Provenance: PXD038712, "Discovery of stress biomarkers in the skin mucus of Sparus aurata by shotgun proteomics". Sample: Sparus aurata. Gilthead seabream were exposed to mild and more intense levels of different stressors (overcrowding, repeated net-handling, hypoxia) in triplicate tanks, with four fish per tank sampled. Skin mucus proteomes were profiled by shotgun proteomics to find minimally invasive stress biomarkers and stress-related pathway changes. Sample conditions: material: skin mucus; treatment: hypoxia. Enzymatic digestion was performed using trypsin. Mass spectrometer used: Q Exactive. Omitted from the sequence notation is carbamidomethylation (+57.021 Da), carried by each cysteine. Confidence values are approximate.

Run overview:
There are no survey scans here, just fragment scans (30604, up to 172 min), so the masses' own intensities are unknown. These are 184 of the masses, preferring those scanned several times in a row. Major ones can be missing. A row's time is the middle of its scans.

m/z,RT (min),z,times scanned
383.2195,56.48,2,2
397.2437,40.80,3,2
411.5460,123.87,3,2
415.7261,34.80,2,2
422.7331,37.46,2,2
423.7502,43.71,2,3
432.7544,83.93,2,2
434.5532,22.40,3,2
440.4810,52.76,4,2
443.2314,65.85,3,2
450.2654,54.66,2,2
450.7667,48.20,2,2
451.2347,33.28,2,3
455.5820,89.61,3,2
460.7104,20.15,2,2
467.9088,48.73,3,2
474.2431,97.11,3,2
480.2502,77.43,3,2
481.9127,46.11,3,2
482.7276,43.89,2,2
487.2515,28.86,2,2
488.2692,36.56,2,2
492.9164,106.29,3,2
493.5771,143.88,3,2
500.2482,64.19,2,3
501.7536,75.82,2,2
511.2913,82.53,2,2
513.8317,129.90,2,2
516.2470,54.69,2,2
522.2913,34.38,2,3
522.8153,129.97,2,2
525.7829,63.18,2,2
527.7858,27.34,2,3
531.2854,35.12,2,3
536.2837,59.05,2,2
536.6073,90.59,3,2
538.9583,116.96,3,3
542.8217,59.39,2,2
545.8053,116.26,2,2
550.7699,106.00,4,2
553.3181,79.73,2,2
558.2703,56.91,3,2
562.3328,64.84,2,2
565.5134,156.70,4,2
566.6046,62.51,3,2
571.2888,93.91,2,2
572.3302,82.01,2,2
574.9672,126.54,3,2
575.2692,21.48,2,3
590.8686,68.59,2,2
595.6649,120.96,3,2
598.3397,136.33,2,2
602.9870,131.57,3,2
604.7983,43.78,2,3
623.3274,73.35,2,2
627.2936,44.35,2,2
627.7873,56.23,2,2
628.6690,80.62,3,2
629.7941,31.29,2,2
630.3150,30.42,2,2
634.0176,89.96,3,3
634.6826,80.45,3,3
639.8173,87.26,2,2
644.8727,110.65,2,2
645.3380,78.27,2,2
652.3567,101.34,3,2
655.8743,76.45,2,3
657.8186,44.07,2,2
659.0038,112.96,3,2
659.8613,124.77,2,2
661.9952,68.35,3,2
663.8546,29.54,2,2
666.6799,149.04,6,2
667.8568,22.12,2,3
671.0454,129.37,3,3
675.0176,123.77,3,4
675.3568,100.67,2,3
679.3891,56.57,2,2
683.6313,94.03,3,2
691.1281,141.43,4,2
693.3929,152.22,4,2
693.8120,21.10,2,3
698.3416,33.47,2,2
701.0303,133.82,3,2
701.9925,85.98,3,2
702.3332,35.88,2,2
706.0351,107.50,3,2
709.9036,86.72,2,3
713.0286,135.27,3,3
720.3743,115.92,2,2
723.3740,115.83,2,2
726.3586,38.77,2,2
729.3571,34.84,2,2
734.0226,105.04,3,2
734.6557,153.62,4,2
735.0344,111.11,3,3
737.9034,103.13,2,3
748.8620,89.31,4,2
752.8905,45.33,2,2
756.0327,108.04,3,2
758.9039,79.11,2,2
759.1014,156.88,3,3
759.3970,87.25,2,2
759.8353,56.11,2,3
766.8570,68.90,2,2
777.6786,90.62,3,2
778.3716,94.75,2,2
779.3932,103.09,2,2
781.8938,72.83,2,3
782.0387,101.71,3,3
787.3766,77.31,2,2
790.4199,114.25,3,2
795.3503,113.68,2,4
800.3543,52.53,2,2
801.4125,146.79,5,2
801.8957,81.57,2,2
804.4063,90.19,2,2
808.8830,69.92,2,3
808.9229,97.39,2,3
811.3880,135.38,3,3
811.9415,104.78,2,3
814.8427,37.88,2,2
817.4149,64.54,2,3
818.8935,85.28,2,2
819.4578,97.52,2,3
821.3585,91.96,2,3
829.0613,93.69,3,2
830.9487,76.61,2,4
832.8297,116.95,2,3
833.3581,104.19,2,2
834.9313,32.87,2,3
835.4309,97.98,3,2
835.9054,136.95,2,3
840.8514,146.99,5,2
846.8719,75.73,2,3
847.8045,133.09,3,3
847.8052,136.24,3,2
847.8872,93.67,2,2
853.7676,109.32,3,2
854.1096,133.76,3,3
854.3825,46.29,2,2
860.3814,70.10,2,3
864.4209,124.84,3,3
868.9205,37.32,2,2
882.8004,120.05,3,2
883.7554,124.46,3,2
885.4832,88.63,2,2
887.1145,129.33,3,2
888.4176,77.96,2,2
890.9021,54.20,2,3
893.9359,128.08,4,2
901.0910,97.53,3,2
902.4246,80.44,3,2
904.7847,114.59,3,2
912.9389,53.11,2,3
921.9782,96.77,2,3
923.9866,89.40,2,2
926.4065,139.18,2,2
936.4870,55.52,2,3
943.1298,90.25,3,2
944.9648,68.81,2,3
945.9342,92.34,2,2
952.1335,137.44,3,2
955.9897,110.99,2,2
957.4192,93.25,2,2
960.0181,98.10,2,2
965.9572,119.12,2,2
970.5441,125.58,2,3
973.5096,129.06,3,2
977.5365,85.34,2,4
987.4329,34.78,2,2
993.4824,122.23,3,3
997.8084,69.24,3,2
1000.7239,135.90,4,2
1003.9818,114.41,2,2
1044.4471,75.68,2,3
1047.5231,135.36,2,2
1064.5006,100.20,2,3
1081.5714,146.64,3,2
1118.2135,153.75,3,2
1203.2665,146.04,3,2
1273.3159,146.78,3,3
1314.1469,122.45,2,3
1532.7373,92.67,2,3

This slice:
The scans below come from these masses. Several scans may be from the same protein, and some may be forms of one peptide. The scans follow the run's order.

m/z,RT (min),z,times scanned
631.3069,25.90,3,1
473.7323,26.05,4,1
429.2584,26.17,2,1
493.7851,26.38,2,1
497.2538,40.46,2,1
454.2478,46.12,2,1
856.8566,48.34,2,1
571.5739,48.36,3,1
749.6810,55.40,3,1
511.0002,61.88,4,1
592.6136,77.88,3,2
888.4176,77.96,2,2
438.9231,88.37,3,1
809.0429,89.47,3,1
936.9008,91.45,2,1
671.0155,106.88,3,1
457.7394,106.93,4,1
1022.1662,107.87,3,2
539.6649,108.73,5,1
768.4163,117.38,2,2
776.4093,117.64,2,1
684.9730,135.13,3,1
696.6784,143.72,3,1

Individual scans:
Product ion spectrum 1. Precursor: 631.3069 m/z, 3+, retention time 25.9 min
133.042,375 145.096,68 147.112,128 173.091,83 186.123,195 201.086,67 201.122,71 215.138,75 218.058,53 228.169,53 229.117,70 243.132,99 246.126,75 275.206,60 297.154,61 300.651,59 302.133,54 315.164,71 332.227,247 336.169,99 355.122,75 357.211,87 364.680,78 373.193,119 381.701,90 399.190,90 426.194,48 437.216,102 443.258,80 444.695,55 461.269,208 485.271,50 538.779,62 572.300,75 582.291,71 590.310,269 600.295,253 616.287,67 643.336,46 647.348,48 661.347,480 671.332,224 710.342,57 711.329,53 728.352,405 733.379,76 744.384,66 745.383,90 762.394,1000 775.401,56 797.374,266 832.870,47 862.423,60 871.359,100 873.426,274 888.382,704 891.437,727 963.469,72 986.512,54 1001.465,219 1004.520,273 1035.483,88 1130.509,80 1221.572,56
Ranked matches:
1) KVEQDAGCLETAEEGKK	99%
Protein: Myosin-9 (MYH9, A0A671YF98)
Annotated peaks: 762.394 -> y7; 891.437 -> y8; 888.382 -> b8; 661.347 -> y6; 728.352 -> b7; 133.042 -> immonium C(cam); 873.426 -> y8-18; 1004.520 -> y9; 590.310 -> y5; 600.295 -> b5; 332.227 -> y3; 671.332 -> b6; 1001.465 -> b9; 461.269 -> y4; 186.123 -> internal-GK; 147.112 -> y1; 437.216 -> y8-18(2+); 871.359 -> b8-17; 243.132 -> internal-LE; 336.169 -> b6(2+); 381.701 -> y7(2+); 357.211 -> b3; 173.091 -> internal-TA; 1130.509 -> b10; 443.258 -> y4-18; 364.680 -> b7(2+); 215.138 -> internal-LE-28; 572.300 -> y5-18; 315.164 -> internal-EGK; 201.122 -> internal-VE-28; 229.117 -> internal-VE; 145.096 -> internal-TA-28; 616.287 -> b11(2+); 201.086 -> internal-AE; 744.384 -> y7-18; 297.154 -> internal-EGK-18; 275.206 -> y2; 300.651 -> b5(2+); 710.342 -> b7-18; 1221.572 -> y11; 444.695 -> b8(2+); 986.512 -> y9-18; 302.133 -> internal-ETA; 218.058 -> internal-GC; 228.169 -> b2; 711.329 -> b7-17; 485.271 -> b4; 832.870 -> y15(2+); 643.336 -> y6-18

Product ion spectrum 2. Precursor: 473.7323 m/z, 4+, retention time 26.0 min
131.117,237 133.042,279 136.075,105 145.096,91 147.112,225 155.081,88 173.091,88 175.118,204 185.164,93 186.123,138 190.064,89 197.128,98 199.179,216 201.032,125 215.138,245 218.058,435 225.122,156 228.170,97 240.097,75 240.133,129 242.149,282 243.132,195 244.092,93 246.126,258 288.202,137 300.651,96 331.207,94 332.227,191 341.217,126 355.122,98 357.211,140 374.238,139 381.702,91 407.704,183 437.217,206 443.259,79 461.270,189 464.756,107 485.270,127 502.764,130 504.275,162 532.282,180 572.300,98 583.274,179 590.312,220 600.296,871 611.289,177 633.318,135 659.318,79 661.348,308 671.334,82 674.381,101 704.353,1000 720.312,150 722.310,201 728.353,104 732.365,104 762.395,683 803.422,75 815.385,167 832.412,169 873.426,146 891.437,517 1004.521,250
The same neutral mass as scan 1, in a different charge state and at about the same time. The peaks in common include scan 1's y3, y4, y5, y6, y7, y7(2+), y8 and y9.
Ranked matches:
1) KVEQDAGCLETAEEGKK	99%
Protein: Myosin-9 (MYH9, A0A671YF98)
Annotated peaks: 600.296 -> b5; 762.395 -> y7; 891.437 -> y8; 218.058 -> internal-GC; 661.348 -> y6; 133.042 -> immonium C(cam); 1004.521 -> y9; 215.138 -> internal-LE-28; 147.112 -> y1; 590.312 -> y5; 437.217 -> y8-18(2+); 243.132 -> internal-LE; 332.227 -> y3; 461.270 -> y4; 583.274 -> b5-17; 611.289 -> y11(2+); 225.122 -> internal-LE-18; 873.426 -> y8-18; 357.211 -> b3; 186.123 -> internal-GK; 502.764 -> y9(2+); 485.270 -> b4; 728.353 -> b7; 572.300 -> y5-18; 228.170 -> b2; 300.651 -> b5(2+); 244.092 -> internal-QD; 381.702 -> y7(2+); 145.096 -> internal-TA-28; 190.064 -> internal-GC-28; 155.081 -> internal-TA-18; 173.091 -> internal-TA; 671.334 -> b6; 443.259 -> y4-18

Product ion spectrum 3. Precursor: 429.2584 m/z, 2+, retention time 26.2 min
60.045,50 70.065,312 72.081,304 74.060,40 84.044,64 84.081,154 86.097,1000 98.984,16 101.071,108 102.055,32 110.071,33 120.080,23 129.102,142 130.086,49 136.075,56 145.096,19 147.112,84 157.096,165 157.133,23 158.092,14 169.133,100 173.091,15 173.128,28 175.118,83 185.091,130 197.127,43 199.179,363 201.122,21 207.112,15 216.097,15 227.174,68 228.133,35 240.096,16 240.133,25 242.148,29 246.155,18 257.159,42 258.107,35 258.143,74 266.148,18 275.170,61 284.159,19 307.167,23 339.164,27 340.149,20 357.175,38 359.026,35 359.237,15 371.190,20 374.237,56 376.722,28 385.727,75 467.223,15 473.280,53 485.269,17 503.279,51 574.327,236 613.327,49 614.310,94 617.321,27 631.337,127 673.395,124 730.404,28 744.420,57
Ranked matches:
1) LLQEVQK	99%
Protein: Translocase of outer mitochondrial membrane 34 (tomm34, A0A671URR4)
Annotated peaks: 86.097 -> immonium L/I; 199.179 -> a2; 72.081 -> immonium V; 84.081 -> immonium K-17; 129.102 -> y1-18; 631.337 -> y5; 101.071 -> immonium Q; 614.310 -> y5-17; 147.112 -> y1; 258.143 -> y2-17; 227.174 -> b2; 84.044 -> immonium E-18; 275.170 -> y2; 744.420 -> y6; 374.237 -> y3; 503.279 -> y4; 613.327 -> y5-18; 130.086 -> y1-17; 257.159 -> y2-18; 357.175 -> internal-QEV; 258.107 -> internal-QE; 228.133 -> internal-VQ; 102.055 -> immonium E; 242.148 -> internal-LQ; 339.164 -> internal-QEV-18; 307.167 -> y5-18(2+); 371.190 -> internal-LQE; 485.269 -> y4-18; 240.096 -> internal-QE-18

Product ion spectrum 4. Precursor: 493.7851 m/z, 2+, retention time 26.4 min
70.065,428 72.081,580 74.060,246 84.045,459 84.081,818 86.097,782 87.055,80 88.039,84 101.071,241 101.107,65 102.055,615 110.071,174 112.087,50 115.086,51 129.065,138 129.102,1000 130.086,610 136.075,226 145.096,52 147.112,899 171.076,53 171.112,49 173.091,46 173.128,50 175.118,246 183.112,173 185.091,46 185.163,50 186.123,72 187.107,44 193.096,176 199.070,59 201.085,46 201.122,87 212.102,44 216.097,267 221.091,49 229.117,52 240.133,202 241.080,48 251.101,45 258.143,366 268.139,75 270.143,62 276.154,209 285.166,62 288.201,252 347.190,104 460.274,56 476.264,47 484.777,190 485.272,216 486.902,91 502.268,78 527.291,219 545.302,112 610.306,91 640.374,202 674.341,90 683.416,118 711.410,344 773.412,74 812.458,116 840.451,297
Ranked matches:
1) QRLELAEK	99%
Protein: Myosin-9 (MYH9, A0A671YF98)
Annotated peaks: 129.102 -> y1-18; 147.112 -> y1; 84.081 -> immonium K-17; 86.097 -> immonium L/I; 102.055 -> immonium E; 130.086 -> y1-17; 84.045 -> immonium E-18; 258.143 -> y2-18; 711.410 -> b6; 840.451 -> b7; 101.071 -> a1; 527.291 -> b4; 485.272 -> precursor-17(2+); 276.154 -> y2; 640.374 -> b5; 484.777 -> precursor-18(2+); 683.416 -> a6; 812.458 -> a7; 347.190 -> y3; 268.139 -> b2-17; 101.107 -> immonium K; 285.166 -> b2; 460.274 -> y4; 112.087 -> immonium R-17

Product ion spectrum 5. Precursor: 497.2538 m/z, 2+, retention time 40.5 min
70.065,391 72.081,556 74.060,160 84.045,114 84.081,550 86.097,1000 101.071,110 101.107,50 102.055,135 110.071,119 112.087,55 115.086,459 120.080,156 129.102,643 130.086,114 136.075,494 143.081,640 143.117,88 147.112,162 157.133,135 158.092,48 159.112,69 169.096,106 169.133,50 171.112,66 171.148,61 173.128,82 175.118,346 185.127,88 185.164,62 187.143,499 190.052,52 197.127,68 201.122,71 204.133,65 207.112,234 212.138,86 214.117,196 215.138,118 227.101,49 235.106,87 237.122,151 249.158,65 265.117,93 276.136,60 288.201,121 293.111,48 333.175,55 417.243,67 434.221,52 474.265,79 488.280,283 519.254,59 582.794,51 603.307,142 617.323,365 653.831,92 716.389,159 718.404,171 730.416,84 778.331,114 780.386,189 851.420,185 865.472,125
Ranked matches:
1) AAAYEALER	99%
Protein: Translocase of outer mitochondrial membrane 34 (tomm34, A0A671URR4)
Annotated peaks: 86.097 -> immonium L/I; 143.081 -> b2; 136.075 -> immonium Y; 115.086 -> a2; 617.323 -> y5; 175.118 -> y1; 488.280 -> y4; 214.117 -> b3; 780.386 -> y6; 851.420 -> y7; 102.055 -> immonium E; 84.045 -> immonium E-18; 417.243 -> y3; 112.087 -> immonium R-17; 158.092 -> y1-17

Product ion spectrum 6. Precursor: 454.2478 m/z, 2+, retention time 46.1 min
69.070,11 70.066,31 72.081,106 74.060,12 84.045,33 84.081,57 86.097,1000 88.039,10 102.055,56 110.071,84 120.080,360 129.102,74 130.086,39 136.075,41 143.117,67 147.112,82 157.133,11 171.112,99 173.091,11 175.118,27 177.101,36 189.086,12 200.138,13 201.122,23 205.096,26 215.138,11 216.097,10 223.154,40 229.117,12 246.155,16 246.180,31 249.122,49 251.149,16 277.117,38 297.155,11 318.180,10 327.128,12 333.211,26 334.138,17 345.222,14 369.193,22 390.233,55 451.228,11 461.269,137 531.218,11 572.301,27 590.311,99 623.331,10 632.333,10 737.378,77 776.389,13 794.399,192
Ranked matches:
1) LGFEAGSVK	99%
Protein: Myosin-9 (MYH9, A0A671YF98)
Annotated peaks: 86.097 -> immonium L/I; 120.080 -> immonium F; 794.399 -> y8; 461.269 -> y5; 72.081 -> immonium V; 171.112 -> b2; 590.311 -> y6; 147.112 -> y1; 737.378 -> y7; 129.102 -> y1-18; 143.117 -> a2; 84.081 -> immonium K-17; 102.055 -> immonium E; 390.233 -> y4; 249.122 -> internal-FE-28; 130.086 -> y1-17; 277.117 -> internal-FE; 177.101 -> internal-GF-28; 84.045 -> immonium E-18; 246.180 -> y2; 572.301 -> y6-18; 205.096 -> internal-GF; 333.211 -> y3; 369.193 -> y7(2+); 334.138 -> internal-GFE; 776.389 -> y8-18; 216.097 -> internal-AGS; 318.180 -> b3

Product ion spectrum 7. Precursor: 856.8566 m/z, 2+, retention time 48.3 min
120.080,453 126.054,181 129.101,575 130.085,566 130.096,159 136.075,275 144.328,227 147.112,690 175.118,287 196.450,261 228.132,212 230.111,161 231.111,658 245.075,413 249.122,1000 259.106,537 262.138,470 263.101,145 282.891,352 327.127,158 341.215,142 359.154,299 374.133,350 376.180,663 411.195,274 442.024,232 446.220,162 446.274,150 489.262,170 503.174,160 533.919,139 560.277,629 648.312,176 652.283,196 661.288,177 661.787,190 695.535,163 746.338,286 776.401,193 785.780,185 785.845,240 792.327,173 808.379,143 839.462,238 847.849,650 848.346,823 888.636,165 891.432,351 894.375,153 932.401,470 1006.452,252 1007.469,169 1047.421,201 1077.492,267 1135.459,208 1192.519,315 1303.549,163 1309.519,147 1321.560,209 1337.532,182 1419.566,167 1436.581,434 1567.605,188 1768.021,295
Ranked matches:
1) EFDEDADDRMINDK	99%
Protein: Septin 9b (SEPTIN9, A0A671V9H4)
Annotated peaks: 249.122 -> a2; 848.346 -> precursor-17(2+); 147.112 -> y1; 376.180 -> y3; 847.849 -> precursor-18(2+); 129.101 -> y1-18; 130.085 -> y1-17; 259.106 -> b2-18; 262.138 -> y2; 120.080 -> immonium F; 1436.581 -> y12; 245.075 -> internal-DE; 891.432 -> y7; 374.133 -> b3-18; 1192.519 -> y10; 359.154 -> y3-17; 1077.492 -> y9; 1006.452 -> y8; 228.132 -> internal-IN; 1321.560 -> y11; 652.283 -> y11-18(2+); 776.401 -> y6; 661.787 -> y11(2+) 13C; 1337.532 -> b11; 661.288 -> y11(2+); 792.327 -> y13(2+); 489.262 -> y4; 1419.566 -> y12-17; 1303.549 -> y11-18; 446.220 -> y7(2+); 503.174 -> b4-18; 1309.519 -> a11; 263.101 -> internal-FD

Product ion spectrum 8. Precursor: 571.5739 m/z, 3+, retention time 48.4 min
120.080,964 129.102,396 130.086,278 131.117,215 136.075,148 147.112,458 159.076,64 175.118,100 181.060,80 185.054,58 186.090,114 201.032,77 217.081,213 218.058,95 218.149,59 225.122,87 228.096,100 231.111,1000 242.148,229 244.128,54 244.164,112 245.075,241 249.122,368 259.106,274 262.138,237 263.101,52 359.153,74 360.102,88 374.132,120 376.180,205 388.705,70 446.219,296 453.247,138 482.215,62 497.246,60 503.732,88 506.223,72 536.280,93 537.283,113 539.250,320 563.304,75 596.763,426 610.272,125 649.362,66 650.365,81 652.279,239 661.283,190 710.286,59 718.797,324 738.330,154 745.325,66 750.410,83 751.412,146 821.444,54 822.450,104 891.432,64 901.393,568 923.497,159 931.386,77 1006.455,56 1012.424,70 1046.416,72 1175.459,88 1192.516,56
The same neutral mass as scan 7, in a different charge state and at about the same time. Recurring here: scan 7's y1, y2, y3, y7, y7(2+), y8, y10 and y11(2+).
Ranked matches:
1) EFDEDADDRMINDK	99%
Protein: Septin 9b (SEPTIN9, A0A671V9H4)
Annotated peaks: 120.080 -> immonium F; 147.112 -> y1; 596.763 -> y10(2+); 129.102 -> y1-18; 249.122 -> a2; 718.797 -> y12(2+); 539.250 -> y9(2+); 446.219 -> y7(2+); 130.086 -> y1-17; 259.106 -> b2-18; 245.075 -> internal-DE; 652.279 -> y11-18(2+); 262.138 -> y2; 217.081 -> internal-DE-28; 376.180 -> y3; 661.283 -> y11(2+); 374.132 -> b3-18; 360.102 -> internal-DED; 503.732 -> y8(2+); 359.153 -> y3-17; 388.705 -> y6(2+); 891.432 -> y7; 710.286 -> y12-17(2+); 1192.516 -> y10; 1006.455 -> y8; 244.128 -> y2-18; 263.101 -> internal-FD
Probable second peptide in the scan: GCTATLGNFAK, 2+, precursor 570.28. Ions: 218.058 -> b2; 218.149 -> y2; 536.280 -> y5; 649.362 -> y6; 750.410 -> y7; 821.444 -> y8

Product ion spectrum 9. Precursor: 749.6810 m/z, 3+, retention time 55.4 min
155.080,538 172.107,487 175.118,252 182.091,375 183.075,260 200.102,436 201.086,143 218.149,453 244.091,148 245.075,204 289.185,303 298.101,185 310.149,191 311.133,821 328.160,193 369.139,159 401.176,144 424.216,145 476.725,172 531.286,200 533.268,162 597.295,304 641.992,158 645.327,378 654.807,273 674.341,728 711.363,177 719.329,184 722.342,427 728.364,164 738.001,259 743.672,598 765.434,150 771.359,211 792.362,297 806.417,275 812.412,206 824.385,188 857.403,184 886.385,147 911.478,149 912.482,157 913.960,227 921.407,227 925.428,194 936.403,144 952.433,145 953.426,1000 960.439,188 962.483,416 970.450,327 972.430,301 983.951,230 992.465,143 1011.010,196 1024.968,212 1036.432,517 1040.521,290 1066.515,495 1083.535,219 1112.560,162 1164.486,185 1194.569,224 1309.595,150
Ranked matches:
1) QAQLERDELQDEM(ox)NNQAAK	99%
Protein: Myosin-9 (MYH9, A0A671YF98)
Annotated peaks: 953.426 -> b8-17; 311.133 -> b3-17; 743.672 -> precursor-18(3+); 1036.432 -> y9; 1066.515 -> b9-17; 172.107 -> a2; 218.149 -> y2; 200.102 -> b2; 645.327 -> y6; 182.091 -> b2-18; 970.450 -> b8; 597.295 -> b10-18(2+); 289.185 -> y3; 972.430 -> y9-64; 792.362 -> y7; 654.807 -> b11-18(2+); 183.075 -> b2-17; 921.407 -> y8; 1194.569 -> b10-17; 1083.535 -> b9; 245.075 -> internal-DE; 531.286 -> y5; 328.160 -> b3; 310.149 -> b3-18; 824.385 -> b7-17; 960.439 -> y16(2+); 1164.486 -> y10; 719.329 -> b12-18(2+); 857.403 -> y8-64; 476.725 -> b8-18(2+); 728.364 -> y7-64; 533.268 -> b9-18(2+); 1309.595 -> b11-17; 244.091 -> internal-QD; 952.433 -> b8-18; 424.216 -> b4-17; 401.176 -> internal-ERD
Probable second peptide in the scan: EGEAAEVTGSSGYLK, 2+, precursor 749.35. Ions: 711.363 -> y7; 812.412 -> y8; 911.478 -> y9; 1040.521 -> y10

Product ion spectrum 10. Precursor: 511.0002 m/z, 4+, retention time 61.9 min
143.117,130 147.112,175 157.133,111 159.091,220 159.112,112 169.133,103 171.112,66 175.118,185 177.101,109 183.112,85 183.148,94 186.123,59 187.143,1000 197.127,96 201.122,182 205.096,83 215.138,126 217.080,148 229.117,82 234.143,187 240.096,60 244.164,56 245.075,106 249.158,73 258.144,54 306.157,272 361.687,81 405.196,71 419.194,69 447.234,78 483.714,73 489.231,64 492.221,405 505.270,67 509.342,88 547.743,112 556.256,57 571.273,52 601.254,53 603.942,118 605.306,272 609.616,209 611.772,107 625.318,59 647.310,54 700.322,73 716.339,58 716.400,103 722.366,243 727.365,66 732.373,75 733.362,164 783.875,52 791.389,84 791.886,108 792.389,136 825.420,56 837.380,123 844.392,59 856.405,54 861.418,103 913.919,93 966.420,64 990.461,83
Ranked matches:
1) TLDEEARVHEQQLGEMR	99%
Protein: Myosin-9 (MYH9, A0A671YF98)
Annotated peaks: 187.143 -> a2; 492.221 -> y4; 306.157 -> y2; 605.306 -> y5; 609.616 -> y15(3+); 175.118 -> y1; 201.122 -> internal-LD-28; 733.362 -> y6; 217.080 -> internal-DE-28; 792.389 -> y13(2+) 13C; 143.117 -> internal-LG-28; 215.138 -> b2; 791.886 -> y13(2+); 245.075 -> internal-DE; 861.418 -> y7; 197.127 -> b2-18; 913.919 -> y15(2+); 990.461 -> y8; 229.117 -> internal-LD; 727.365 -> y12(2+); 171.112 -> internal-LG; 844.392 -> y7-17; 716.339 -> y6-17; 856.405 -> y14(2+); 647.310 -> y16(3+); 571.273 -> y14(3+)

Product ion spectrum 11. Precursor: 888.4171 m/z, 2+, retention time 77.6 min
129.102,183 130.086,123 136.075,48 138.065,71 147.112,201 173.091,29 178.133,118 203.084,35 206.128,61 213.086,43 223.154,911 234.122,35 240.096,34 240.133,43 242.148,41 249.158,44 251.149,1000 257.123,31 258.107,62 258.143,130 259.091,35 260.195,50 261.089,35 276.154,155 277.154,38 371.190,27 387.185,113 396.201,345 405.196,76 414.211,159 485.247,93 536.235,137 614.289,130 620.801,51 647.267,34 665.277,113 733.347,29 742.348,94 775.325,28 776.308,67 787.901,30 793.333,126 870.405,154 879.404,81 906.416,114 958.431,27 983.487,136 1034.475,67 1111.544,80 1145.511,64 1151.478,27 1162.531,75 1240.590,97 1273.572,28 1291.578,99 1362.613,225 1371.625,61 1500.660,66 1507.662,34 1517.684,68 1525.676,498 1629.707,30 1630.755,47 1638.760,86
Ranked matches:
1) HLYAEQQLQEMEEK	99%
Protein: Myosin-9 (MYH9, A0A671YF98)
Annotated peaks: 251.149 -> b2; 223.154 -> a2; 1525.676 -> y12; 396.201 -> b3-18; 1362.613 -> y11; 147.112 -> y1; 129.102 -> y1-18; 414.211 -> b3; 276.154 -> y2; 870.405 -> b7; 536.235 -> y4; 983.487 -> b8; 614.289 -> b5; 258.143 -> y2-18; 793.333 -> y6; 130.086 -> y1-17; 906.416 -> y7; 665.277 -> y5; 387.185 -> y3-18; 1291.578 -> y10; 1240.590 -> b10; 742.348 -> b6; 485.247 -> b4; 1638.760 -> y13; 879.404 -> precursor-18(2+); 1111.544 -> b9; 405.196 -> y3; 1162.531 -> y9; 1034.475 -> y8; 776.308 -> y6-17; 1500.660 -> b12; 1145.511 -> y9-17; 258.107 -> internal-EQ; 1371.625 -> b11; 620.801 -> b10(2+); 136.075 -> immonium Y; 249.158 -> internal-LY-28; 242.148 -> internal-QL; 277.154 -> internal-LY; 261.089 -> internal-EM; 259.091 -> internal-EE; 1507.662 -> y12-18; 647.267 -> y5-18; 240.096 -> internal-EQ-18; 257.123 -> internal-QQ; 1629.707 -> b13; 775.325 -> y6-18; 1273.572 -> y10-18; 371.190 -> internal-LQE

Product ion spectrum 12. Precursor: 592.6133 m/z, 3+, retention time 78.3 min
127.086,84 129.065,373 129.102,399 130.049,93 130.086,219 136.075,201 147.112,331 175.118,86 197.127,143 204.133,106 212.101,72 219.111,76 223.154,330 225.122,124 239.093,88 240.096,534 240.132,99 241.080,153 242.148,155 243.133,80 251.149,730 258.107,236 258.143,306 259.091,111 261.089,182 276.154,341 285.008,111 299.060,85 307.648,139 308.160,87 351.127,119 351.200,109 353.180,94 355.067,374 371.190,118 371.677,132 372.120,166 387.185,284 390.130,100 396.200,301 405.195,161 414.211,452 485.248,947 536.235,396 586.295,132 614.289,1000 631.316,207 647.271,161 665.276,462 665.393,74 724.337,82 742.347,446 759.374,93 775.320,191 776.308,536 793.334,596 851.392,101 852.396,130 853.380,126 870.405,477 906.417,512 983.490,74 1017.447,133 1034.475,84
Same neutral mass as scan 11, at another charge. Shared peaks include that scan's y1, y2, y3, y4, y5, y6, y7 and y8.
Ranked matches:
1) HLYAEQQLQEMEEK	99%
Protein: Myosin-9 (MYH9, A0A671YF98)
Annotated peaks: 614.289 -> b5; 485.248 -> b4; 251.149 -> b2; 793.334 -> y6; 776.308 -> y6-17; 240.096 -> internal-EQ-18; 906.417 -> y7; 870.405 -> b7; 665.276 -> y5; 414.211 -> b3; 742.347 -> b6; 129.102 -> y1-18; 536.235 -> y4; 276.154 -> y2; 147.112 -> y1; 223.154 -> a2; 258.143 -> y2-18; 396.200 -> b3-18; 387.185 -> y3-18; 258.107 -> internal-EQ; 130.086 -> y1-17; 136.075 -> immonium Y; 775.320 -> y6-18; 261.089 -> internal-EM; 372.120 -> internal-EME-18; 647.271 -> y5-18; 405.195 -> y3; 242.148 -> internal-QL; 241.080 -> internal-EE-18; 307.648 -> b5(2+); 1017.447 -> y8-17; 371.677 -> b6(2+); 586.295 -> a5; 852.396 -> b7-18; 853.380 -> b7-17; 371.190 -> internal-LQE; 259.091 -> internal-EE; 390.130 -> internal-EME; 353.180 -> internal-LQE-18; 1034.475 -> y8; 724.337 -> b6-18; 983.490 -> b8

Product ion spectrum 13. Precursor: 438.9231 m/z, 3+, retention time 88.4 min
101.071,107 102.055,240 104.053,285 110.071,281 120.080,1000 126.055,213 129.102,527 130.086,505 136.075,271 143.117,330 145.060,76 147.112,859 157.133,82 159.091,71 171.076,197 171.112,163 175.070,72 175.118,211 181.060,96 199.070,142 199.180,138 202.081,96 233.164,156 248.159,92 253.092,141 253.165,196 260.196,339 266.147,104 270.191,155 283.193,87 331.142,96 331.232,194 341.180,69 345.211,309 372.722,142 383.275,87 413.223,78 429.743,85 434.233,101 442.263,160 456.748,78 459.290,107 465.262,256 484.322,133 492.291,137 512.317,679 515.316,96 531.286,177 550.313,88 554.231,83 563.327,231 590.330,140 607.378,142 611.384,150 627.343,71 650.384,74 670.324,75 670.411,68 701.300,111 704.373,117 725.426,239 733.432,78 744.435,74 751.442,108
Ranked matches:
1) LRLEVNMQALK	99%
Protein: Myosin-9 (MYH9, A0A671YF98)
Annotated peaks: 147.112 -> y1; 512.317 -> b4; 129.102 -> y1-18; 130.086 -> y1-17; 260.196 -> y2; 104.053 -> immonium M; 102.055 -> immonium E; 725.426 -> b6; 253.165 -> b2-17; 331.232 -> y3; 442.263 -> y4-17; 270.191 -> b2; 611.384 -> b5; 590.330 -> y5; 484.322 -> a4; 704.373 -> y6; 101.071 -> immonium Q; 459.290 -> y4; 331.142 -> internal-MQA; 383.275 -> b3

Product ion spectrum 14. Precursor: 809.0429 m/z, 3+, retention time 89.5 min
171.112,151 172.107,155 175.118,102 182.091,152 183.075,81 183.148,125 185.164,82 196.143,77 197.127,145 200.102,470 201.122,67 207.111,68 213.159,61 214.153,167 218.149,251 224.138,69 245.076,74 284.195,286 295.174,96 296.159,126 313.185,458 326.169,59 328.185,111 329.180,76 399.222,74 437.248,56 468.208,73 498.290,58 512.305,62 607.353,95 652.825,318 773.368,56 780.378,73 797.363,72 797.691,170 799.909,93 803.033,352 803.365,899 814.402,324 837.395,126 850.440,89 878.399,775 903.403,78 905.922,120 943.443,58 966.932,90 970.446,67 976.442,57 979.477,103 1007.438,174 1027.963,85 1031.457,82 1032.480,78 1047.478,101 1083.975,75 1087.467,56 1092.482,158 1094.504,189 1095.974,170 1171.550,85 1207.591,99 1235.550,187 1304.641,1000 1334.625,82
Ranked matches:
1) QLEDEHNGLREQLEEEEEAK	90%
Protein: Myosin-9 (MYH9, A0A671YF98)
Annotated peaks: 803.365 -> precursor-17(3+); 803.033 -> precursor-18(3+); 218.149 -> y2; 1095.974 -> b18-17(2+); 214.153 -> a2; 1092.482 -> y18(2+); 837.395 -> y14(2+); 905.922 -> y15(2+); 966.932 -> b16-17(2+); 1027.963 -> y17(2+); 1031.457 -> b17-17(2+); 329.180 -> y3-18; 1083.975 -> y18-17(2+); 780.378 -> y13(2+); 468.208 -> b4-18; 224.138 -> b2-18; 970.446 -> y16(2+); 201.122 -> y2-17; 976.442 -> y8; 1087.467 -> y9-17; 773.368 -> b13-17(2+)

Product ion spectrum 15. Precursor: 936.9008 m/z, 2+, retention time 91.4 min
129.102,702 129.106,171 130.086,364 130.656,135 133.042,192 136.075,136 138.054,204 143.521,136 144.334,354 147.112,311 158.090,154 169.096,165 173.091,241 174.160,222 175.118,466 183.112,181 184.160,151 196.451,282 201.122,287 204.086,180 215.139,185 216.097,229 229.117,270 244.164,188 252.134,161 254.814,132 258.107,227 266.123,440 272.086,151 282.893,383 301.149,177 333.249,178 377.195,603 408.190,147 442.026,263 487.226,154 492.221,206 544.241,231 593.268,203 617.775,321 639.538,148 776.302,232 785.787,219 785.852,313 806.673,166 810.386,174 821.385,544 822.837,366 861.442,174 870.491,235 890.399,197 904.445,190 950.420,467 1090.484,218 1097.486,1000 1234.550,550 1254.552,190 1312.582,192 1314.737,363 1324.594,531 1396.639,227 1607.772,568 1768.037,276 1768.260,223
Ranked matches:
1) IDSCYHFEEVTDAMR	99%
Protein: Vesicle amine transport 1 (VAT1, A0A671XSC5)
Annotated peaks: 1097.486 -> y9; 377.195 -> y3; 1234.550 -> y10; 821.385 -> y7; 950.420 -> y8; 175.118 -> y1; 822.837 -> y13(2+); 617.775 -> y10(2+); 201.122 -> a2; 229.117 -> b2; 776.302 -> b6; 492.221 -> y4; 593.268 -> y5; 133.042 -> immonium C(cam); 158.090 -> y1-17; 136.075 -> immonium Y

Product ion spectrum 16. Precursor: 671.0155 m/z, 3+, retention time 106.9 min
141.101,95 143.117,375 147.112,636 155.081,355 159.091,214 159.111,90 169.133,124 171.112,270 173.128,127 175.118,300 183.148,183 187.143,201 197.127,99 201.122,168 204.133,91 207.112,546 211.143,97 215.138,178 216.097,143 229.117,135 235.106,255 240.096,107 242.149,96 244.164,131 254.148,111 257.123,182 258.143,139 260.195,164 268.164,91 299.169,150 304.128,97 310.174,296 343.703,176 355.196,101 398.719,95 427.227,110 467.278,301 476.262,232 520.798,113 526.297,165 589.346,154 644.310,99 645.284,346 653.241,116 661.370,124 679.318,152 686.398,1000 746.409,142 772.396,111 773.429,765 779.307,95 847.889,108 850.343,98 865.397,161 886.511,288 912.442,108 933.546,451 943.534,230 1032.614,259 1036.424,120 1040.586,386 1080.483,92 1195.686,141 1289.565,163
Ranked matches:
1) AVQQVEDSNPGLSPLAMVR	99%
Protein: Peptidoglycan recognition protein 2 (LOC115582391, A0A671VPE1)
Annotated peaks: 686.398 -> y6; 773.429 -> y7; 1040.586 -> y10; 143.117 -> a2; 175.118 -> y1; 886.511 -> y8; 171.112 -> b2; 476.262 -> y4; 943.534 -> y9; 343.703 -> y6(2+); 526.297 -> b5; 589.346 -> y5; 299.169 -> b3; 258.143 -> internal-GLS; 520.798 -> y10(2+); 427.227 -> b4; 912.442 -> y17-17(2+); 355.196 -> internal-PGLS; 268.164 -> internal-PGL

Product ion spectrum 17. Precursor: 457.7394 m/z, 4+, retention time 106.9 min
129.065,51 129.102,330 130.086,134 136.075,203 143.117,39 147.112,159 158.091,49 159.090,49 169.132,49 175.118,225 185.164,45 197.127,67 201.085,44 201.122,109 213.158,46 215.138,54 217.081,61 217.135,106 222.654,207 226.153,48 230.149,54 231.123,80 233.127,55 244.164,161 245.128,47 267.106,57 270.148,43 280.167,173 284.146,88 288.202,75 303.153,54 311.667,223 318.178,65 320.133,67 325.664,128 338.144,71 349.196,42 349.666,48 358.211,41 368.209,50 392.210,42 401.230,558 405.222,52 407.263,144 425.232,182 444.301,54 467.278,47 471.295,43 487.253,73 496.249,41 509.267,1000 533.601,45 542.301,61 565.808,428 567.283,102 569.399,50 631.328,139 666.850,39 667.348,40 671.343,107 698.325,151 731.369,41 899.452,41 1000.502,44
Ranked matches:
1) TKHEAMITDLEDRLR	98%
Protein: Myosin-9 (MYH9, A0A671YF98)
Annotated peaks: 509.267 -> y8(2+); 401.230 -> y6(2+); 565.808 -> y9(2+); 175.118 -> y1; 222.654 -> y3(2+); 280.167 -> y4(2+); 698.325 -> b6; 631.328 -> y10(2+); 671.343 -> y5-17; 567.283 -> b5; 284.146 -> b5(2+); 288.202 -> y2; 338.144 -> internal-HEA; 320.133 -> internal-HEA-18; 197.127 -> internal-IT-18; 217.081 -> internal-TD; 542.301 -> y4-17; 267.106 -> internal-HE; 215.138 -> internal-IT; 444.301 -> y3; 230.149 -> b2; 158.091 -> y1-17; 349.666 -> b6(2+); 533.601 -> y13(3+); 1000.502 -> y8-17; 201.085 -> internal-EA; 349.196 -> b3-18; 496.249 -> b4; 731.369 -> y12(2+); 899.452 -> y7-17; 667.348 -> y11(2+) 13C; 666.850 -> y11(2+)

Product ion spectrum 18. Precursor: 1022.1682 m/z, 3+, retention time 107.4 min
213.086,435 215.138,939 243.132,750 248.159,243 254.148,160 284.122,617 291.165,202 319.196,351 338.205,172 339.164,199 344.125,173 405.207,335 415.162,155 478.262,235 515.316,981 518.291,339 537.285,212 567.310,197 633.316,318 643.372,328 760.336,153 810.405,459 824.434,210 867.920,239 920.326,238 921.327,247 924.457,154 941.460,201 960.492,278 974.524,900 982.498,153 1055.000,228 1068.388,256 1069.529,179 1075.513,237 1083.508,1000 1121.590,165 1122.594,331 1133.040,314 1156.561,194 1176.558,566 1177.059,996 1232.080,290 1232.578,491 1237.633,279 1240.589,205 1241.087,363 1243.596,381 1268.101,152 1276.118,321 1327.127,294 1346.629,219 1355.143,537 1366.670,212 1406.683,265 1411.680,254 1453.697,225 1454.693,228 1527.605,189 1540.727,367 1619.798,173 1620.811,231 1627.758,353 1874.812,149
Ranked matches:
1) EILGTAQSVGCTIDGRPPHDVIDDINSGK	99%
Protein: Large ribosomal subunit protein uL11 (RPL12, A0A671X112)
Annotated peaks: 1083.508 -> y20(2+); 1177.059 -> y22(2+) 13C; 215.138 -> a2; 243.132 -> b2; 1176.558 -> y22(2+); 1355.143 -> y26(2+); 1232.578 -> y23-17(2+) 13C; 810.405 -> y15(2+); 1241.087 -> y23(2+) 13C; 518.291 -> y5; 405.207 -> y4; 633.316 -> y6; 1133.040 -> y21(2+); 1232.080 -> y23-17(2+); 960.492 -> y9; 1406.683 -> y13; 1411.680 -> y27(2+); 867.920 -> y16(2+); 1075.513 -> y10; 1620.811 -> y15 13C; 1055.000 -> y19(2+); 1346.629 -> y26-17(2+); 1240.589 -> y23(2+); 291.165 -> y3; 941.460 -> y27(3+); 567.310 -> b6-18; 1619.798 -> y15; 338.205 -> b3-18; 924.457 -> y17(2+)
Probable second peptide in the scan: APDMSSSEDFPSFGAPVATK, 2+, precursor 1020.97. Ions: 248.159 -> y2; 284.122 -> b3; 319.196 -> y3; 415.162 -> b4; 515.316 -> y5; 643.372 -> y7; 920.326 -> b9; 974.524 -> y10; 1121.590 -> y11

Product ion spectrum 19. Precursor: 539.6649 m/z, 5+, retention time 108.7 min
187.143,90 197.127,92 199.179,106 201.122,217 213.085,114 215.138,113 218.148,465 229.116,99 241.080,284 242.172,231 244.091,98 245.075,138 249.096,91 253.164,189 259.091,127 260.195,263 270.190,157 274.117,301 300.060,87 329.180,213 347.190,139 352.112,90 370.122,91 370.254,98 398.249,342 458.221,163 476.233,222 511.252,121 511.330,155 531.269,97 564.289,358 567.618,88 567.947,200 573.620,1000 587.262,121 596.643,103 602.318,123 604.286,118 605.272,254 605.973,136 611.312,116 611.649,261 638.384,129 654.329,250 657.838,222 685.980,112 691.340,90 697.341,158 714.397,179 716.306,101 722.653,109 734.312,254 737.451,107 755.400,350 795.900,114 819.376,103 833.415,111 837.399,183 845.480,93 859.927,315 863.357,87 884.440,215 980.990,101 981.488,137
Ranked matches:
1) LRQLEDEHNGLREQLEEEEEAK	99%
Protein: Myosin-9 (MYH9, A0A671YF98)
Annotated peaks: 573.620 -> b14(3+); 218.148 -> y2; 755.400 -> b6; 398.249 -> b3; 859.927 -> b14(2+); 241.080 -> internal-EE-18; 734.312 -> y6; 605.272 -> y5; 654.329 -> b16(3+); 476.233 -> y4; 201.122 -> y2-17; 884.440 -> b7; 329.180 -> y3-18; 253.164 -> b2-17; 837.399 -> y14(2+); 458.221 -> y4-18; 697.341 -> b17(3+); 270.190 -> b2; 511.330 -> b4; 347.190 -> y3; 245.075 -> internal-ED; 981.488 -> b16(2+) 13C; 259.091 -> internal-EE; 511.252 -> b8(2+); 587.262 -> y5-18; 604.286 -> y15(3+); 611.312 -> b15(3+); 795.900 -> b13(2+); 716.306 -> y6-18; 980.990 -> b16(2+); 370.254 -> a3; 863.357 -> y7

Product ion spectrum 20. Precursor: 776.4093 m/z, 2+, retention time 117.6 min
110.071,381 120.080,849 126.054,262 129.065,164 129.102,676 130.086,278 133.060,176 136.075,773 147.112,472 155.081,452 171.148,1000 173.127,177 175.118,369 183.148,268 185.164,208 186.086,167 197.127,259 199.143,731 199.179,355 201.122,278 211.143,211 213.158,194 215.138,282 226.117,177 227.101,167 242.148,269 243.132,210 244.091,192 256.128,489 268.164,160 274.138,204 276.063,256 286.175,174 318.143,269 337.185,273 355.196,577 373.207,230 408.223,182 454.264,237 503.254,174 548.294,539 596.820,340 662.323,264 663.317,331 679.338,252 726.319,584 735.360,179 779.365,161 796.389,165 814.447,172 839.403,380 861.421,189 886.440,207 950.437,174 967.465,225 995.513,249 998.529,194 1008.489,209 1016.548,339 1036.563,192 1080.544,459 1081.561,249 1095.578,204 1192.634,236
Ranked matches:
1) VVSSVLQLGNM(ox)NFK	90%
Protein: Myosin-9 (MYH9, A0A671YF98)
Annotated peaks: 171.148 -> a2; 120.080 -> immonium F; 199.143 -> b2; 129.102 -> y1-18; 726.319 -> y6; 355.196 -> b4-18; 256.128 -> internal-VSS-18; 147.112 -> y1; 1080.544 -> y9; 839.403 -> y7; 1016.548 -> y9-64; 130.086 -> y1-17; 662.323 -> y6-64; 454.264 -> b5-18; 373.207 -> b4; 967.465 -> y8; 274.138 -> internal-VSS; 408.223 -> y3; 950.437 -> y8-17; 286.175 -> b3; 268.164 -> b3-18

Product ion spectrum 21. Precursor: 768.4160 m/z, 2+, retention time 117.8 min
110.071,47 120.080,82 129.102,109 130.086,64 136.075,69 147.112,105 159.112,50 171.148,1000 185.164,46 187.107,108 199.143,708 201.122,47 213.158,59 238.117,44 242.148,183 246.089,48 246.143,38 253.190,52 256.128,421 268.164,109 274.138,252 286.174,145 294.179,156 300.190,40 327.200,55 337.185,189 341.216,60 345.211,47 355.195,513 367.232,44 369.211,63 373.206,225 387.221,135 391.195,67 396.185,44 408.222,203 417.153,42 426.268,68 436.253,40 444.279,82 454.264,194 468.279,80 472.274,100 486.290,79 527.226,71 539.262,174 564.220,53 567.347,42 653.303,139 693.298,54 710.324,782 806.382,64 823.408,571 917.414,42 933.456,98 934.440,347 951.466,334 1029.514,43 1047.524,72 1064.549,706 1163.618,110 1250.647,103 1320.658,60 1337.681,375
Against scan 20, the neutral mass is about 15.99 Da lighter. Recurring here: that scan's b2, b3, b4, y1 and y3. Moved by the same mass: scan 20's y6 to 710.324, y7 to 823.408, y8 to 951.466, y9 to 1064.549.
Ranked matches:
1) VVSSVLQLGNMNFK	99%
Protein: Myosin-9 (MYH9, A0A671YF98)
Annotated peaks: 171.148 -> a2; 710.324 -> y6; 199.143 -> b2; 1064.549 -> y9; 823.408 -> y7; 355.195 -> b4-18; 256.128 -> internal-VSS-18; 1337.681 -> y12; 934.440 -> y8-17; 951.466 -> y8; 274.138 -> internal-VSS; 373.206 -> b4; 408.222 -> y3; 454.264 -> b5-18; 242.148 -> internal-LQ; 539.262 -> y4; 294.179 -> y2; 286.174 -> b3; 653.303 -> y5; 387.221 -> internal-SSVL; 1163.618 -> y10; 129.102 -> y1-18; 268.164 -> b3-18; 187.107 -> internal-VS; 147.112 -> y1; 1250.647 -> y11; 472.274 -> b5; 444.279 -> a5; 120.080 -> immonium F; 1047.524 -> y9-17; 391.195 -> y3-17; 806.382 -> y7-17; 130.086 -> y1-17; 1320.658 -> y12-17; 341.216 -> internal-VLQ; 213.158 -> internal-VL; 693.298 -> y6-17; 159.112 -> internal-VS-28; 246.089 -> internal-NM; 345.211 -> a4; 185.164 -> internal-VL-28; 567.347 -> b6-18; 417.153 -> internal-GNMN; 300.190 -> internal-SVL

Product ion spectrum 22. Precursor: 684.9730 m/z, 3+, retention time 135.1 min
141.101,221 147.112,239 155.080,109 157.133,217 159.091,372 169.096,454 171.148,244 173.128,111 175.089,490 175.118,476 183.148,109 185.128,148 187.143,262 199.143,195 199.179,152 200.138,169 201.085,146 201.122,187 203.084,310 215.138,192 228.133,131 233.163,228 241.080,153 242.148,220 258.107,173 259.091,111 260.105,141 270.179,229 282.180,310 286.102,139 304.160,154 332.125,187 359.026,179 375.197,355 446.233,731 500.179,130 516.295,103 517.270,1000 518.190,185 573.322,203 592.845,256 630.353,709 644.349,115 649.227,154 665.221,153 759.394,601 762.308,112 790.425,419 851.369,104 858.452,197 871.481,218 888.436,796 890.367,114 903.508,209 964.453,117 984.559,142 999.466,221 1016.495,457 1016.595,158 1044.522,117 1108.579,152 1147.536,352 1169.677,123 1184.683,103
Ranked matches:
1) AMEADMLQM(ox)QEELAAAER	85%
2) AMEADM(ox)LQMQEELAAAER	15%
The site of the modification is ambiguous.
Protein: Myosin-9 (MYH9, A0A671YF98)
Annotated peaks, assuming the first: 517.270 -> y5; 888.436 -> y8; 446.233 -> y4; 630.353 -> y6; 759.394 -> y7; 175.089 -> a2; 175.118 -> y1; 1016.495 -> y9; 375.197 -> y3; 203.084 -> b2; 999.466 -> y9-17; 242.148 -> internal-LQ; 157.133 -> internal-LA-28; 332.125 -> b3; 518.190 -> b5; 258.107 -> internal-QE; 304.160 -> y2; 649.227 -> b6; 241.080 -> internal-EE-18; 185.128 -> internal-LA; 201.085 -> internal-EA; 500.179 -> b5-18; 890.367 -> b8; 762.308 -> b7; 259.091 -> internal-EE

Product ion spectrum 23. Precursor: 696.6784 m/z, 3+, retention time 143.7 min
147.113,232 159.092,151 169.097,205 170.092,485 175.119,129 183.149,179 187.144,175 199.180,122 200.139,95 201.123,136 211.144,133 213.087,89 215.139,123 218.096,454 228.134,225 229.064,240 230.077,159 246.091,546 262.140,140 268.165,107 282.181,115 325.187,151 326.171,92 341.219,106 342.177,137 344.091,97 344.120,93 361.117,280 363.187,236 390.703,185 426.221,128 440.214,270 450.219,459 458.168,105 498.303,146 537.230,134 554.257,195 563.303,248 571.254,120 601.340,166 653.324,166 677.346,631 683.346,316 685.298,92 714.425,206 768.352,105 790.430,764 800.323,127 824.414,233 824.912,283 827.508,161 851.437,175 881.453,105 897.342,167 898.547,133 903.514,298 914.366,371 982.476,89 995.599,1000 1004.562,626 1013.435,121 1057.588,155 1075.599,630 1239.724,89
Ranked matches:
1) NMDPLNDNVATLLNLSTDK	99%
Protein: Myosin-9 (MYH9, A0A671YF98)
Annotated peaks: 790.430 -> y7; 677.346 -> y6; 1075.599 -> y10; 1004.562 -> y9; 246.091 -> b2; 450.219 -> y4; 218.096 -> a2; 914.366 -> b8; 903.514 -> y8; 361.117 -> b3; 440.214 -> internal-DPLN; 563.303 -> y5; 229.064 -> b2-17; 363.187 -> y3; 147.113 -> y1; 228.134 -> internal-LN; 554.257 -> internal-PLNDN; 183.149 -> internal-PL-28; 187.144 -> internal-TL-28; 897.342 -> b8-17; 653.324 -> internal-PLNDNV; 230.077 -> internal-ND; 1057.588 -> y10-18; 325.187 -> internal-PLN; 262.140 -> y2; 201.123 -> internal-LS; 211.144 -> internal-PL; 800.323 -> b7; 215.139 -> internal-TL; 1013.435 -> b9; 571.254 -> b5; 341.219 -> internal-LLN; 458.168 -> b4; 344.091 -> b3-17; 200.139 -> internal-LN-28; 344.120 -> internal-NDN; 326.171 -> internal-DPL; 685.298 -> b6; 213.087 -> internal-DP
Probable second peptide in the scan: QAIQQNPAMLPALLQQLGR, 3+, precursor 697.39. Ions: 175.119 -> y1; 601.340 -> y5; 683.346 -> b6; 714.425 -> y6; 827.508 -> y7; 851.437 -> b8; 898.547 -> y8; 982.476 -> b9; 995.599 -> y9; 1239.724 -> y11

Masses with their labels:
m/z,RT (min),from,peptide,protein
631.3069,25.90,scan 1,KVEQDAGCLETAEEGKK,MYH9
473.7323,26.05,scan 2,KVEQDAGCLETAEEGKK,MYH9
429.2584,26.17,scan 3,LLQEVQK,tomm34
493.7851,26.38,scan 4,QRLELAEK,MYH9
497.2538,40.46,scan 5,AAAYEALER,tomm34
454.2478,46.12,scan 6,LGFEAGSVK,MYH9
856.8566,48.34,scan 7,EFDEDADDRMINDK,SEPTIN9
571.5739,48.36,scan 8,EFDEDADDRMINDK,SEPTIN9
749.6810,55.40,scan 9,QAQLERDELQDEM(ox)NNQAAK,MYH9
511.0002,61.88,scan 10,TLDEEARVHEQQLGEMR,MYH9
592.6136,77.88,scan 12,HLYAEQQLQEMEEK,MYH9
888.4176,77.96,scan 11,HLYAEQQLQEMEEK,MYH9
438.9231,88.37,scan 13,LRLEVNMQALK,MYH9
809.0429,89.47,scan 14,QLEDEHNGLREQLEEEEEAK,MYH9
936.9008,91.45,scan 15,IDSCYHFEEVTDAMR,VAT1
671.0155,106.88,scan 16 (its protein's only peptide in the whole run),AVQQVEDSNPGLSPLAMVR,Peptidoglycan recognition protein 2 (A0A671VPE1) (rests on one peptide)
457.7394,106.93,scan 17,TKHEAMITDLEDRLR,MYH9
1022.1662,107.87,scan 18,EILGTAQSVGCTIDGRPPHDVIDDINSGK,RPL12
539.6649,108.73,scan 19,LRQLEDEHNGLREQLEEEEEAK,MYH9
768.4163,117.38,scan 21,VVSSVLQLGNMNFK,MYH9
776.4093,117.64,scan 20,VVSSVLQLGNM(ox)NFK,MYH9
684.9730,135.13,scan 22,AMEADMLQM(ox)QEELAAAER (site uncertain),MYH9
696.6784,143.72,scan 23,NMDPLNDNVATLLNLSTDK,MYH9

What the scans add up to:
- Scans 1, 2, 4, 6, 9, 10, 11, 12, 13, 14, 17, 19, 20, 21, 22 and 23: 13 peptides of Myosin-9 (MYH9, A0A671YF98). These scans cover residues 37-45, 343-356, 589-607, 870-883, 1032-1046, 1179-1195, 1271-1278, 1335-1356, 1376-1392, 1560-1570, 1681-1698 and 1702-1720 of its 1961 residues.
- Scans 3 and 5: 2 peptides of Translocase of outer mitochondrial membrane 34 (tomm34, A0A671URR4). These scans cover residues 99-107 and 308-314 of its 316 residues.